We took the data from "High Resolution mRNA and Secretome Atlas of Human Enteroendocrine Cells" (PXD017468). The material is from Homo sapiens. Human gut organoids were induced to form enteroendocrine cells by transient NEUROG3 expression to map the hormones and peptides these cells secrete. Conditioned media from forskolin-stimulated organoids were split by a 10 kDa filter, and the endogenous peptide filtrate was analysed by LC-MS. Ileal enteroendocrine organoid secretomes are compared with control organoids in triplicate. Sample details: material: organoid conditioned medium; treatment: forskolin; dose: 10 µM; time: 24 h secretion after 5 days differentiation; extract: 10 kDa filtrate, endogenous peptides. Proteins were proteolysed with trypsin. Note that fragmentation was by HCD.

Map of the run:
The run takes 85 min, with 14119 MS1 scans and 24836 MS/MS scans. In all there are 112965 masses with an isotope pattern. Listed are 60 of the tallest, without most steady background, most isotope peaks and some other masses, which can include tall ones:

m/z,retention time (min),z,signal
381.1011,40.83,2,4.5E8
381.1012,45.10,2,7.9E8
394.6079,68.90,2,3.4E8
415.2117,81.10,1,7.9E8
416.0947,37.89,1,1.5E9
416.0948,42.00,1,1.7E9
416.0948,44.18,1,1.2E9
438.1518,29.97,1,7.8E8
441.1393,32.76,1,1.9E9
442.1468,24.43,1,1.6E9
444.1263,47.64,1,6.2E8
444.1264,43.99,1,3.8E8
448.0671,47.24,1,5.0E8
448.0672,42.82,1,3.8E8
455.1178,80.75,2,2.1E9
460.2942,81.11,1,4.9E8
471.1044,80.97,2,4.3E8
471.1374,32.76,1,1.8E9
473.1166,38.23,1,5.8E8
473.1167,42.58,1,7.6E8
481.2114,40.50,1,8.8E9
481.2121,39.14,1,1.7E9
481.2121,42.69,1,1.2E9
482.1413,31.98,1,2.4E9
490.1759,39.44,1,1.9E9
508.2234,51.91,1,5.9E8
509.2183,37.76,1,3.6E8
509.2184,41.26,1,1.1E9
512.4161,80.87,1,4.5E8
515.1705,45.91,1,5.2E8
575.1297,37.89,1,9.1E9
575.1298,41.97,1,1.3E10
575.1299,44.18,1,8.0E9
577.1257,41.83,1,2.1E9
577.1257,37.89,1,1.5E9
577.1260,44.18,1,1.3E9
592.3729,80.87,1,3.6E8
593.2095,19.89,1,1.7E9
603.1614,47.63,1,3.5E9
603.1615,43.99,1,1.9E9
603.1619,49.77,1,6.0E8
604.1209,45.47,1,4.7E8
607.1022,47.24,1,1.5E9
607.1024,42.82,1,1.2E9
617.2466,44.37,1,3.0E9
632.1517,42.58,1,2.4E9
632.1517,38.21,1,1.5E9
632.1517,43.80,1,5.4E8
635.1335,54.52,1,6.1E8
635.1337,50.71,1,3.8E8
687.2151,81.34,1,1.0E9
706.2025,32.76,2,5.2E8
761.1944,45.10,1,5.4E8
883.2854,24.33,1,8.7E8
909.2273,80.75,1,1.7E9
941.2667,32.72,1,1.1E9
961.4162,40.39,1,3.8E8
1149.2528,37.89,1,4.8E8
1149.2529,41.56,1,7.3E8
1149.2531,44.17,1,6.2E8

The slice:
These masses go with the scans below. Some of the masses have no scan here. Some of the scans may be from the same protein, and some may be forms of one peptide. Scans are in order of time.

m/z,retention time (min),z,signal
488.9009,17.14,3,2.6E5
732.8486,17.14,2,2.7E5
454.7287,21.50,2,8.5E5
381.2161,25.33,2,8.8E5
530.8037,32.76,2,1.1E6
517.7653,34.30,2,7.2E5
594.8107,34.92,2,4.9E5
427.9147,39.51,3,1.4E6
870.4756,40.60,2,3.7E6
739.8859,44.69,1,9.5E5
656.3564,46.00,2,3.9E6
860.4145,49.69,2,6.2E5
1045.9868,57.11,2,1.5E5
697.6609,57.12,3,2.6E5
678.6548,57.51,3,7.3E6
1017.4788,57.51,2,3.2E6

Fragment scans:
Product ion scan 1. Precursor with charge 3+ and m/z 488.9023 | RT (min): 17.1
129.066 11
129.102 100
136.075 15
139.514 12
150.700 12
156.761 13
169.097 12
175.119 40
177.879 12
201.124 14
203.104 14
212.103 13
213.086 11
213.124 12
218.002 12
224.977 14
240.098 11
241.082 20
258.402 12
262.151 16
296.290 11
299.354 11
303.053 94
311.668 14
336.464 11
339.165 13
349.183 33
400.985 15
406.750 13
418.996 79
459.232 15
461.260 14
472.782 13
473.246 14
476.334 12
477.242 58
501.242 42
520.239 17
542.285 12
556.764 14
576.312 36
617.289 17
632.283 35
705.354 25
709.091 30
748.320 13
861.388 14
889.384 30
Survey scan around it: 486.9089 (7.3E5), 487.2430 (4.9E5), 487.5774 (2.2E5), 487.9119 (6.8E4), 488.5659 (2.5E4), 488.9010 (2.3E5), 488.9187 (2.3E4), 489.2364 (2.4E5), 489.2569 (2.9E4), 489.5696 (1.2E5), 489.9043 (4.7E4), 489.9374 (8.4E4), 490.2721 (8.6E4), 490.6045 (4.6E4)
Ion assignments:
| m/z | ion |
|---|---|
| 175.119 | y1 |
| 262.151 | y2 |
| 349.183 | y3 |
| 459.232 | y4-H2O |
| 473.246 | a4 |
| 477.242 | y4 |
| 501.242 | b4 |
| 576.312 | y5 |
| 632.283 | b5 |
| 705.354 | y6 |
| 861.388 | a7 |
| 889.384 | b7 |
Sequence: SRQEMQEVQSSR (high, 99%)
From: Heterogeneous nuclear ribonucleoproteins A2/B1 (HNRNPA2B1, P22626)

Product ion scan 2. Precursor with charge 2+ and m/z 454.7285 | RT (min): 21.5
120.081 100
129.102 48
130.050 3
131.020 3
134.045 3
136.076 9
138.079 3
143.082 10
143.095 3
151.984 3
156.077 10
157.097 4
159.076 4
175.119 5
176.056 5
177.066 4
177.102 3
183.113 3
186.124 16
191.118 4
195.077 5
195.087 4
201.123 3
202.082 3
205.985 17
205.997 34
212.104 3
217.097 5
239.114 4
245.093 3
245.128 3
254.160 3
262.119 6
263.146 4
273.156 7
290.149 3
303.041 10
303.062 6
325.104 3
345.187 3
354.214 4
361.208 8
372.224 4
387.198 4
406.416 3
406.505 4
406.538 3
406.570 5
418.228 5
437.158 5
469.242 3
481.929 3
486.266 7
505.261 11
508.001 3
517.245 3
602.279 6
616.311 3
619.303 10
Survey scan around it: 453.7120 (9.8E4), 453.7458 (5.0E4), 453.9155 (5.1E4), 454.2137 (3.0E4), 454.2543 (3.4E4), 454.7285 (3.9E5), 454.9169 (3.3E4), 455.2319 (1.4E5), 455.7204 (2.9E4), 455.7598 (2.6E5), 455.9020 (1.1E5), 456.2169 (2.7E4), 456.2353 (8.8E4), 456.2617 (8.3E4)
Ion assignments:
| m/z | ion |
|---|---|
| 120.081 | imm. F |
| 134.045 | y1 |
| 143.082 | b2 |
| 273.156 | internal SGK |
| 290.149 | b3 |
| 361.208 | y3 |
| 372.224 | internal SGKV |
| 387.198 | internal NSGK |
| 418.228 | y4 |
| 505.261 | y5 |
| 602.279 | y6-NH3 |
| 619.303 | y6 |
Sequence: AAFNSGKVD (high, 99%)
From: Glyceraldehyde-3-phosphate dehydrogenase (GAPDH, P04406)

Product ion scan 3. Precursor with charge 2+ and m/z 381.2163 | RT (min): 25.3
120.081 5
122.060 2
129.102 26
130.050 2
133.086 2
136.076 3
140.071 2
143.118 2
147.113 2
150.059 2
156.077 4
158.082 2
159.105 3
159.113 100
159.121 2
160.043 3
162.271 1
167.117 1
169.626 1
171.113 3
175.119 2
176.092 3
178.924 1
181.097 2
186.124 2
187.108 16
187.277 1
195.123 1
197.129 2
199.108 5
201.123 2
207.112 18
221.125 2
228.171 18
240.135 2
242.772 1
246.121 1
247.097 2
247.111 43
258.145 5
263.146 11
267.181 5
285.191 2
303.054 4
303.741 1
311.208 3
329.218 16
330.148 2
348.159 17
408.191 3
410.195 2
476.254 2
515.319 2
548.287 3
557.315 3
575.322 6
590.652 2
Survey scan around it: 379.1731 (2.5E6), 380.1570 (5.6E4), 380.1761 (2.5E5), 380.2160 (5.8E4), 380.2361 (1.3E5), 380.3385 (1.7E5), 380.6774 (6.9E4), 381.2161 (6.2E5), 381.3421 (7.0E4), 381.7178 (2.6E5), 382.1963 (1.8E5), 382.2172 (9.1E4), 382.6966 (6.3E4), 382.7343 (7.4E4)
Ion assignments:
| m/z | ion |
|---|---|
| 150.059 | y1 |
| 159.113 | a2 |
| 171.113 | internal TP-CO |
| 181.097 | internal TP-H2O |
| 187.108 | b2 |
| 199.108 | internal TP |
| 228.171 | internal VK |
| 247.111 | y2 |
| 311.208 | internal VKT-H2O |
| 329.218 | internal VKT |
| 330.148 | y3-H2O |
| 348.159 | y3 |
| 476.254 | y4 |
| 515.319 | b5 |
| 557.315 | y5-H2O |
| 575.322 | y5 |
Sequence: SVVKTPM (fairly high, 95%)
From: Laminin subunit beta-1 (LAMB1, P07942)

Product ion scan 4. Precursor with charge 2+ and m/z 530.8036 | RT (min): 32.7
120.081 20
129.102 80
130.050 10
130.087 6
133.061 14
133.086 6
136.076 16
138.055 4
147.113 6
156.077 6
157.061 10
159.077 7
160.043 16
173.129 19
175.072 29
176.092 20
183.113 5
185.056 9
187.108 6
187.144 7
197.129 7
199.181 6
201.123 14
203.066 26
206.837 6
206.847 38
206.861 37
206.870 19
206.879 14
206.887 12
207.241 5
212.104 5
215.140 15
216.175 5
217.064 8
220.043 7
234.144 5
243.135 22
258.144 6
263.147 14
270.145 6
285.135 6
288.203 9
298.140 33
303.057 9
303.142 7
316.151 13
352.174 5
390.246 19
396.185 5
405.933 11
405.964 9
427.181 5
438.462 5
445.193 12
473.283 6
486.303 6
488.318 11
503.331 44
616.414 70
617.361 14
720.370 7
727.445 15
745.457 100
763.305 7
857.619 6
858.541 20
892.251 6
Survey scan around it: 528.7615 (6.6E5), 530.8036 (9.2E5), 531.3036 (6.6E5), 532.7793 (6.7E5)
Ion assignments:
| m/z | ion |
|---|---|
| 129.102 | y1-H2O |
| 130.087 | y1-NH3 |
| 147.113 | y1 |
| 173.129 | internal SL-CO |
| 175.072 | a2 |
| 183.113 | internal SL-H2O |
| 185.056 | b2-H2O |
| 201.123 | internal SL |
| 203.066 | b2 |
| 215.140 | internal LE-CO |
| 234.144 | y2 |
| 243.135 | internal LE |
| 298.140 | b3-H2O |
| 316.151 | b3 |
| 390.246 | y3 |
| 427.181 | b4-H2O |
| 445.193 | b4 |
| 486.303 | y4-NH3 |
| 503.331 | y4 |
| 616.414 | y5 |
| 727.445 | y6-H2O |
| 745.457 | y6 |
| 858.541 | y7 |
Sequence: DSLELIRSK (high, 99%)
From: Argininosuccinate lyase (ASL, P04424)

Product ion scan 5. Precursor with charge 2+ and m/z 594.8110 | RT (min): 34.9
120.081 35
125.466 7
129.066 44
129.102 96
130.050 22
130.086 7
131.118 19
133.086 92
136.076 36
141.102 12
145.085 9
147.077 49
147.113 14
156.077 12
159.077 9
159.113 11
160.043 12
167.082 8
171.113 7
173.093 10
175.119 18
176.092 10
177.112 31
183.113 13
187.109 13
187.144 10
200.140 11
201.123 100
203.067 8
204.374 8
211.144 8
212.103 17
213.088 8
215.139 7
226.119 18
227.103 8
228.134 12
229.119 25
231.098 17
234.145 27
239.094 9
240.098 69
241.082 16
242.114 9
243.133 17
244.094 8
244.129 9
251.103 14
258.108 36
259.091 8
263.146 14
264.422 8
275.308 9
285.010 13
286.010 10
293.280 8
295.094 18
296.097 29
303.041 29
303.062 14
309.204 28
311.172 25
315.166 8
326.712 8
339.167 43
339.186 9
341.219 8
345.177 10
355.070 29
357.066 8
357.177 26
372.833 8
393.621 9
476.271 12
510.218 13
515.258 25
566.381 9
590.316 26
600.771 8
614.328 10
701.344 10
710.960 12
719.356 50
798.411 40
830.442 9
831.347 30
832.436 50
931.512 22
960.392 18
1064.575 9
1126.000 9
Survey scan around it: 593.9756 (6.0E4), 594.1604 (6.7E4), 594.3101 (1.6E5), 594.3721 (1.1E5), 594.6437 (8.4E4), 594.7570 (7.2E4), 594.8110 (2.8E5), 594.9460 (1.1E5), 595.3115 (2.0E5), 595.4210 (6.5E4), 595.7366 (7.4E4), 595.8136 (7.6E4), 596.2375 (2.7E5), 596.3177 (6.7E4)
Ion assignments:
| m/z | ion |
|---|---|
| 129.102 | y1-H2O |
| 130.086 | y1-NH3 |
| 147.113 | y1 |
| 234.145 | y2 |
| 240.098 | b2-H2O |
| 241.082 | b2-NH3 |
| 258.108 | b2 |
| 339.167 | b3-H2O |
| 341.219 | internal QVL |
| 345.177 | y3-H2O |
| 357.177 | b3 |
| 476.271 | y4 |
| 590.316 | y5 |
| 701.344 | y6-H2O |
| 719.356 | y6 |
| 832.436 | y7 |
| 931.512 | y8 |
Sequence: EQVLENLESK (high, 99%)
From: Thiosulfate sulfurtransferase (TST, Q16762)

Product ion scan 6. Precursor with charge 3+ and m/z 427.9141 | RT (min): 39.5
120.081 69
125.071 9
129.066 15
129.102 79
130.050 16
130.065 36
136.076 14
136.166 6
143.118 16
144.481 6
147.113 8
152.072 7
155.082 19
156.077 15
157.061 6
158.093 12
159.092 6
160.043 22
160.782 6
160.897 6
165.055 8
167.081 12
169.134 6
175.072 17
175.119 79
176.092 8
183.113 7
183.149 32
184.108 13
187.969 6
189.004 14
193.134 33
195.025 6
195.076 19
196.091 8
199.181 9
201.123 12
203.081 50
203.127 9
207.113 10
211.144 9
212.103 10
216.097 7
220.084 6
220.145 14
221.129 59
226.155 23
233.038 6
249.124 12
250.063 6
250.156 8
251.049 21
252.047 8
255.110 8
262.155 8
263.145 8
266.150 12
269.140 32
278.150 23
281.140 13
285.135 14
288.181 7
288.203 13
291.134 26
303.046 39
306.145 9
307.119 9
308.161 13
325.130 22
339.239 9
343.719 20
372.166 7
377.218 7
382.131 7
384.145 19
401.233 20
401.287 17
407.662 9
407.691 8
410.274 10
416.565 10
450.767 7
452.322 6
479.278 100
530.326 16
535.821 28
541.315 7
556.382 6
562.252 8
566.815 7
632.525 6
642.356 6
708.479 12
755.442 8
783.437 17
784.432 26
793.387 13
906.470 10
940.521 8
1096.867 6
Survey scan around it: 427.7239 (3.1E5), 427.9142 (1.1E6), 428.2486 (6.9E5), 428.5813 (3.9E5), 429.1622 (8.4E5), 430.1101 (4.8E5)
Ion assignments:
| m/z | ion |
|---|---|
| 158.093 | y1-NH3 |
| 175.119 | y1 |
| 184.108 | a2 |
| 195.076 | b2-NH3 |
| 212.103 | b2 |
| 288.203 | y2 |
| 308.161 | b3-NH3 |
| 343.719 | y5++ |
| 401.233 | y6++ |
| 401.287 | y3 |
| 450.767 | y7++ |
| 479.278 | y8++ |
| 530.326 | y4 |
| 535.821 | y9++ |
| 784.432 | y6-NH3 |
| 940.521 | y8-NH3 |
Sequence: NPLGVDRELLR (high, 99%)
From: Argininosuccinate lyase (ASL, P04424)

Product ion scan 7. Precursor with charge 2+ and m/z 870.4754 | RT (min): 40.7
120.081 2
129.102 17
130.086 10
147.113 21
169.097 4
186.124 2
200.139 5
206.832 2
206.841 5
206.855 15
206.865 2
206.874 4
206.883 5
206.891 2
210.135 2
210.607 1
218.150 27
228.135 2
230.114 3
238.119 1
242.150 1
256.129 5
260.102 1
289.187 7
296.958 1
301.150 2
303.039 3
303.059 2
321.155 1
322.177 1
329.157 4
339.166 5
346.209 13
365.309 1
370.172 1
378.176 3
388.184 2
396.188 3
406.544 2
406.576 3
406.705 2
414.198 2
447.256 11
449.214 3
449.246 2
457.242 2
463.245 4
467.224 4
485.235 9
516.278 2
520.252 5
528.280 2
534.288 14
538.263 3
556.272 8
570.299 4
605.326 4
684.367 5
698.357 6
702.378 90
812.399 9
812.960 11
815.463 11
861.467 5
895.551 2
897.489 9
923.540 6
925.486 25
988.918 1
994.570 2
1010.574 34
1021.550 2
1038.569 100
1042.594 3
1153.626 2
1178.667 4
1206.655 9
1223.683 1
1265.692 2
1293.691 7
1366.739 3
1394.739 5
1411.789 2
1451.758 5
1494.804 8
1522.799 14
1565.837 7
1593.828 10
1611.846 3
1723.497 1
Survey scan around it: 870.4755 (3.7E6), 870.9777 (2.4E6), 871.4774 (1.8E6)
Ion assignments:
| m/z | ion |
|---|---|
| 129.102 | y1-H2O |
| 130.086 | y1-NH3 |
| 147.113 | y1 |
| 169.097 | internal PA |
| 200.139 | y2-H2O |
| 218.150 | y2 |
| 228.135 | internal NI |
| 230.114 | internal TGA |
| 238.119 | internal PAS-H2O |
| 242.150 | internal LQ |
| 256.129 | internal PAS |
| 289.187 | y3 |
| 301.150 | internal TGAA |
| 329.157 | b3 |
| 346.209 | y4 |
| 414.198 | internal PASTG |
| 447.256 | y5 |
| 463.245 | b9++ |
| 485.235 | internal PASTGA |
| 516.278 | y6-H2O |
| 534.288 | y6 |
| 570.299 | b6 |
| 605.326 | y7 |
| 684.367 | y8-H2O |
| 698.357 | b7 |
| 702.378 | y8 |
| 812.399 | b8 |
| 812.960 | y17++ |
| 815.463 | y9 |
| 861.467 | p-H2O++ |
| 897.489 | a9 |
| 925.486 | b9 |
| 1010.574 | a10 |
| 1021.550 | b10-NH3 |
| 1038.569 | b10 |
| 1042.594 | y11 |
| 1153.626 | y12-NH3 |
| 1178.667 | a12 |
| 1206.655 | b12 |
| 1265.692 | a13 |
| 1293.691 | b13 |
| 1366.739 | a14 |
| 1394.739 | b14 |
| 1411.789 | y15 |
| 1451.758 | b15 |
| 1494.804 | a16 |
| 1522.799 | b16 |
| 1565.837 | a17 |
| 1593.828 | b17 |
Sequence: DGRGALQNIIPASTGAAK (high, 99%)
From: Glyceraldehyde-3-phosphate dehydrogenase (GAPDH, P04406)

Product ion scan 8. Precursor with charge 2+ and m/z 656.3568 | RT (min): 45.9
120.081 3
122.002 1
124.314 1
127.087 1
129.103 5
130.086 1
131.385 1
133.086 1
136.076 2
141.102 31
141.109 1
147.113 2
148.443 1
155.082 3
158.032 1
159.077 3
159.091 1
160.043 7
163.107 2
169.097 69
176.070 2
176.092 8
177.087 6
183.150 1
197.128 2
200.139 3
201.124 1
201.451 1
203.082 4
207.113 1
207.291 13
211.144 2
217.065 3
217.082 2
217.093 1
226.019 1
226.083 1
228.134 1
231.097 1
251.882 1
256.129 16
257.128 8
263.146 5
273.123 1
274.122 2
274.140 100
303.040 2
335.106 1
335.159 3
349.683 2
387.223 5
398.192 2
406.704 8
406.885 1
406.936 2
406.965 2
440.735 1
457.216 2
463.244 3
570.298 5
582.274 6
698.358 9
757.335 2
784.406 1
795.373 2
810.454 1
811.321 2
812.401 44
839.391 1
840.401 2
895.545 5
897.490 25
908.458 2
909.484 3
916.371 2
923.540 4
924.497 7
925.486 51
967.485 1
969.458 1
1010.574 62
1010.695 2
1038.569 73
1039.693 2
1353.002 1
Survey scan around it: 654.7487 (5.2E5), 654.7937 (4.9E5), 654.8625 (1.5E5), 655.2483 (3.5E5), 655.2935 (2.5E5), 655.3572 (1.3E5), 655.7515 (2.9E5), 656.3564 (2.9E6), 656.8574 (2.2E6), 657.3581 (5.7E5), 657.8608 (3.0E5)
Compared with scan 7, this peptide measures about 428.24 Da lighter. The peaks in common include scan 7's b6, b7, b8, b9, b9++ and b10. Shifted by that mass: scan 7's y7 to 177.087 (y2 here), y8 to 274.140 (y3 here), y9 to 387.223 (y4 here).
Ion assignments:
| m/z | ion |
|---|---|
| 141.102 | internal PA-CO |
| 159.077 | y2-H2O |
| 169.097 | internal PA |
| 177.087 | y2 |
| 183.150 | internal IP-CO |
| 200.139 | internal NI-CO |
| 211.144 | internal IP |
| 228.134 | internal NI |
| 256.129 | y3-H2O |
| 274.140 | y3 |
| 349.683 | b7++ |
| 387.223 | y4 |
| 398.192 | b8-NH3++ |
| 406.704 | b8++ |
| 457.216 | b5 |
| 463.244 | b9++ |
| 570.298 | b6 |
| 698.358 | b7 |
| 784.406 | a8 |
| 795.373 | b8-NH3 |
| 812.401 | b8 |
| 897.490 | a9 |
| 908.458 | b9-NH3 |
| 925.486 | b9 |
| 1010.574 | a10 |
| 1038.569 | b10 |
Sequence: DGRGALQNIIPAS (high, 99%)
From: Glyceraldehyde-3-phosphate dehydrogenase (GAPDH, P04406)

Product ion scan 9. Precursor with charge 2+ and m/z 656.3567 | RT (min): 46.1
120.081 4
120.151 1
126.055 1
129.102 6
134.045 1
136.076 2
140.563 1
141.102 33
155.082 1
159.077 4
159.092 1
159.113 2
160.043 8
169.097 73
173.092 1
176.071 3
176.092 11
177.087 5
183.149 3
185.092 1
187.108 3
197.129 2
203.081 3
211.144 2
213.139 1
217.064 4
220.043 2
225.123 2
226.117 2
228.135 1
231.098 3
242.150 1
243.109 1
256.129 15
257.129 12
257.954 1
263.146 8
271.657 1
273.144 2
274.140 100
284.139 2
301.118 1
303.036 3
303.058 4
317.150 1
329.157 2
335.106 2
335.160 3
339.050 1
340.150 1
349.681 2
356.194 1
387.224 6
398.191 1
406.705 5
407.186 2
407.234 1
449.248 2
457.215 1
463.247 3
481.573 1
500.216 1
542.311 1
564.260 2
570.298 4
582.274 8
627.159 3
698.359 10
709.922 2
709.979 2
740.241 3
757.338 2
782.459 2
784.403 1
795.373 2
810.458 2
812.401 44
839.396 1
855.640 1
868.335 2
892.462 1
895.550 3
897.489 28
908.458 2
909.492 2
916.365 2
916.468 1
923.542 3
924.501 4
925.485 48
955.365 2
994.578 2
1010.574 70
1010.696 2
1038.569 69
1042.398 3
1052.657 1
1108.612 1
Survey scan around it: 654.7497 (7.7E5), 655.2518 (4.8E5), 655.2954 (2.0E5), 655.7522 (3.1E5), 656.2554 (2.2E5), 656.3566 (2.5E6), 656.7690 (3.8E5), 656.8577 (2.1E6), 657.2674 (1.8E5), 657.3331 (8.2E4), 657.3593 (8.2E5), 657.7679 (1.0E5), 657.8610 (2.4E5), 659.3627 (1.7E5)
Same precursor as scan 8 and at about the same time. Shared peaks include that scan's b8, b8++, b9, b9++, b10, y2, y3 and y4.
Ion assignments:
| m/z | ion |
|---|---|
| 141.102 | internal PA-CO |
| 159.077 | y2-H2O |
| 169.097 | internal PA |
| 177.087 | y2 |
| 183.149 | internal IP-CO |
| 211.144 | internal IP |
| 228.135 | internal NI |
| 242.150 | internal LQ |
| 243.109 | internal QN |
| 256.129 | y3-H2O |
| 274.140 | y3 |
| 329.157 | b3 |
| 349.681 | b7++ |
| 356.194 | internal LQN |
| 387.224 | y4 |
| 398.191 | b8-NH3++ |
| 406.705 | b8++ |
| 457.215 | b5 |
| 463.247 | b9++ |
| 570.298 | b6 |
| 698.359 | b7 |
| 784.403 | a8 |
| 795.373 | b8-NH3 |
| 812.401 | b8 |
| 897.489 | a9 |
| 908.458 | b9-NH3 |
| 925.485 | b9 |
| 1010.574 | a10 |
| 1038.569 | b10 |
Sequence: DGRGALQNIIPAS (high, 99%)
From: Glyceraldehyde-3-phosphate dehydrogenase (GAPDH, P04406)

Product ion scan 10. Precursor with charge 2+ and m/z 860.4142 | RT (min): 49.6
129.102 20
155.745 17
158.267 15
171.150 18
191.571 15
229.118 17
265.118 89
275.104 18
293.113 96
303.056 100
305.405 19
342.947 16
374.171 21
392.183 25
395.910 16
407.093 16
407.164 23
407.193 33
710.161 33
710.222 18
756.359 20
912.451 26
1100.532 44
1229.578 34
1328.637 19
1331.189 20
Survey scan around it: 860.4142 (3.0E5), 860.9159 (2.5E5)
Ion assignments:
| m/z | ion |
|---|---|
| 129.102 | y1-H2O |
| 229.118 | internal VE |
| 265.118 | a2 |
| 275.104 | b2-H2O |
| 293.113 | b2 |
| 374.171 | b3-H2O |
| 392.183 | b3 |
| 407.193 | y3 |
| 756.359 | y6 |
| 912.451 | y8 |
| 1100.532 | y10 |
| 1229.578 | y11 |
| 1328.637 | y12 |
Sequence: EYVVESTGVFTTMEK (high, 99%)
From: Glyceraldehyde-3-phosphate dehydrogenase (GAPDH, P04406)

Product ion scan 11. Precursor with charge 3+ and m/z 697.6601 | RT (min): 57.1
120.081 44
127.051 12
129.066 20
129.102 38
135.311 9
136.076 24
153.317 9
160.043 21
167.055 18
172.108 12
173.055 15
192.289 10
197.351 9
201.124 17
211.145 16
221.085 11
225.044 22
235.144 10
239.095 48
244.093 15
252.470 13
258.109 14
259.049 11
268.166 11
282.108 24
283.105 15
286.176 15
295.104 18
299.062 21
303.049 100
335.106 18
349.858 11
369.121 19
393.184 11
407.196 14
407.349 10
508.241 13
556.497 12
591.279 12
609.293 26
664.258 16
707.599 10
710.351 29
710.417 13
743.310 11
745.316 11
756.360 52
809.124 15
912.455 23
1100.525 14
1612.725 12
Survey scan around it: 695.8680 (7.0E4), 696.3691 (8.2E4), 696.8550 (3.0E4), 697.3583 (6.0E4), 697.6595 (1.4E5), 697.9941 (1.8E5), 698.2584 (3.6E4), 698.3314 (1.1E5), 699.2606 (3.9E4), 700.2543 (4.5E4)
Compared with scan 10, this peptide measures about 371.14 Da heavier. The peaks in common include that scan's y3, y6, y8 and y10. Moved by the same mass: scan 10's b2 to 664.258 (b7 here).
Ion assignments:
| m/z | ion |
|---|---|
| 120.081 | imm. F |
| 129.102 | y1-H2O |
| 136.076 | imm. Y |
| 173.055 | b2 |
| 244.093 | b3 |
| 258.109 | internal GAE |
| 283.105 | b4-H2O |
| 407.196 | y3 |
| 508.241 | y4 |
| 591.279 | y5-H2O |
| 609.293 | y5 |
| 664.258 | b7 |
| 745.316 | b8-H2O |
| 756.360 | y6 |
| 912.455 | y8 |
| 1100.525 | y10 |
Sequence: GDAGAEYVVESTGVFTTMEK (fairly high, 90%)
From: Glyceraldehyde-3-phosphate dehydrogenase (GAPDH, P04406)

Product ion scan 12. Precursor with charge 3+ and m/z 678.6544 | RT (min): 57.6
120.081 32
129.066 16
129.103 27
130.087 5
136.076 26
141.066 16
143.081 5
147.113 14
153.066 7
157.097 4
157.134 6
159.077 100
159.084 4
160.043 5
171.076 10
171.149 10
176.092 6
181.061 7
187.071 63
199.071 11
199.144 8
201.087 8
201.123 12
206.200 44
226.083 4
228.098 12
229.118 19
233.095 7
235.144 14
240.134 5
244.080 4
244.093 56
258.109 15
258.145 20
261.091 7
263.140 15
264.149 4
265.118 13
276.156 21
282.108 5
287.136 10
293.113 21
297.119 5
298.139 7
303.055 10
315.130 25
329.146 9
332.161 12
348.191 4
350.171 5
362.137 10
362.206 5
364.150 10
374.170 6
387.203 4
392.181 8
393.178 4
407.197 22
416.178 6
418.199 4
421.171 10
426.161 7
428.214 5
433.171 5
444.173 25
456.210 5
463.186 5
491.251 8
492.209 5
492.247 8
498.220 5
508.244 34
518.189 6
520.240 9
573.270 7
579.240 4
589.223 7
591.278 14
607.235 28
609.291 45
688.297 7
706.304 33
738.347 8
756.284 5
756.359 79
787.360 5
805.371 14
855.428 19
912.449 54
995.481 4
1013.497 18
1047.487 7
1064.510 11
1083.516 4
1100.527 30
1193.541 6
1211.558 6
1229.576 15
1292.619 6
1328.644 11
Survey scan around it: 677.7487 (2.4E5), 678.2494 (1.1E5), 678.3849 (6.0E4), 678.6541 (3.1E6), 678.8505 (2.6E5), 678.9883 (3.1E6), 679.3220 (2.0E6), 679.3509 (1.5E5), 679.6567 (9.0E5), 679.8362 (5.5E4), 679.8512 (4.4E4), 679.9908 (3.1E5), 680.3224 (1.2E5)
Against scan 11, this peptide measures about 57.02 Da lighter. The peaks in common include scan 11's y3, y4, y5, y6, y8 and y10. Shifted by that mass: scan 11's b3 to 187.071 (b2 here), b7 to 607.235 (b6 here).
Ion assignments:
| m/z | ion |
|---|---|
| 120.081 | imm. F |
| 129.066 | internal AG |
| 129.103 | y1-H2O |
| 130.087 | y1-NH3 |
| 136.076 | imm. Y |
| 147.113 | y1 |
| 157.097 | internal GV |
| 159.077 | a2 |
| 171.149 | internal VV-CO |
| 187.071 | b2 |
| 199.144 | internal VV |
| 201.087 | internal AE |
| 201.123 | internal VE-CO |
| 226.083 | b3-H2O |
| 229.118 | internal VE |
| 233.095 | internal TM |
| 235.144 | internal YV-CO |
| 244.093 | b3 |
| 258.109 | internal GAE |
| 258.145 | y2-H2O |
| 261.091 | internal ME |
| 263.140 | internal YV |
| 265.118 | internal EY-CO |
| 276.156 | y2 |
| 287.136 | a4 |
| 293.113 | internal EY |
| 297.119 | b4-H2O |
| 315.130 | b4 |
| 329.146 | internal AGAE |
| 332.161 | internal FTT-H2O |
| 348.191 | internal VFT |
| 350.171 | internal FTT |
| 362.137 | internal TME |
| 362.206 | internal YVV |
| 364.150 | internal AEY |
| 374.170 | internal EYV-H2O |
| 392.181 | internal EYV |
| 407.197 | y3 |
| 416.178 | a5 |
| 421.171 | internal GAEY |
| 426.161 | b5-H2O |
| 428.214 | y7++ |
| 444.173 | b5 |
| 463.186 | internal TTME |
| 491.251 | internal EYVV |
| 508.244 | y4 |
| 579.240 | a6 |
| 589.223 | b6-H2O |
| 591.278 | y5-H2O |
| 607.235 | b6 |
| 609.291 | y5 |
| 688.297 | b7-H2O |
| 706.304 | b7 |
| 738.347 | y6-H2O |
| 756.359 | y6 |
| 787.360 | b8-H2O |
| 805.371 | b8 |
| 855.428 | y7 |
| 912.449 | y8 |
| 995.481 | y9-H2O |
| 1013.497 | y9 |
| 1100.527 | y10 |
| 1211.558 | y11-H2O |
| 1229.576 | y11 |
| 1328.644 | y12 |
Sequence: DAGAEYVVESTGVFTTMEK (high, 99%)
From: Glyceraldehyde-3-phosphate dehydrogenase (GAPDH, P04406)

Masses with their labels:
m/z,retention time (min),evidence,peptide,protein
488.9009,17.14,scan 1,SRQEMQEVQSSR,HNRNPA2B1
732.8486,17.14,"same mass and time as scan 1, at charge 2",SRQEMQEVQSSR,HNRNPA2B1
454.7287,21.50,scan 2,AAFNSGKVD,GAPDH
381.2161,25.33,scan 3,SVVKTPM,LAMB1
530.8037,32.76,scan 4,DSLELIRSK,ASL
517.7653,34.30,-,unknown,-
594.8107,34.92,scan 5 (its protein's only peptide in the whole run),EQVLENLESK,TST (rests on one peptide)
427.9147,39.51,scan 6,NPLGVDRELLR,ASL
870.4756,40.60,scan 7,DGRGALQNIIPASTGAAK,GAPDH
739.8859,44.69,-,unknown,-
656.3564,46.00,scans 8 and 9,DGRGALQNIIPAS,GAPDH
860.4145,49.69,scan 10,EYVVESTGVFTTMEK,GAPDH
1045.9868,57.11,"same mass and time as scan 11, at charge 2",GDAGAEYVVESTGVFTTMEK,GAPDH
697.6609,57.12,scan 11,GDAGAEYVVESTGVFTTMEK,GAPDH
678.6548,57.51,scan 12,DAGAEYVVESTGVFTTMEK,GAPDH
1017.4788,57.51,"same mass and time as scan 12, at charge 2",DAGAEYVVESTGVFTTMEK,GAPDH

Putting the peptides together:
- Scans 2, 7, 8, 9, 10, 11 and 12: 6 peptides of Glyceraldehyde-3-phosphate dehydrogenase (GAPDH, P04406). These scans cover residues 21-29, 88-107 and 198-215 of its 335 residues.
- Scans 4 and 6: 2 peptides of Argininosuccinate lyase (ASL, P04424). These scans cover residues 207-217 and 291-299 of its 464 residues.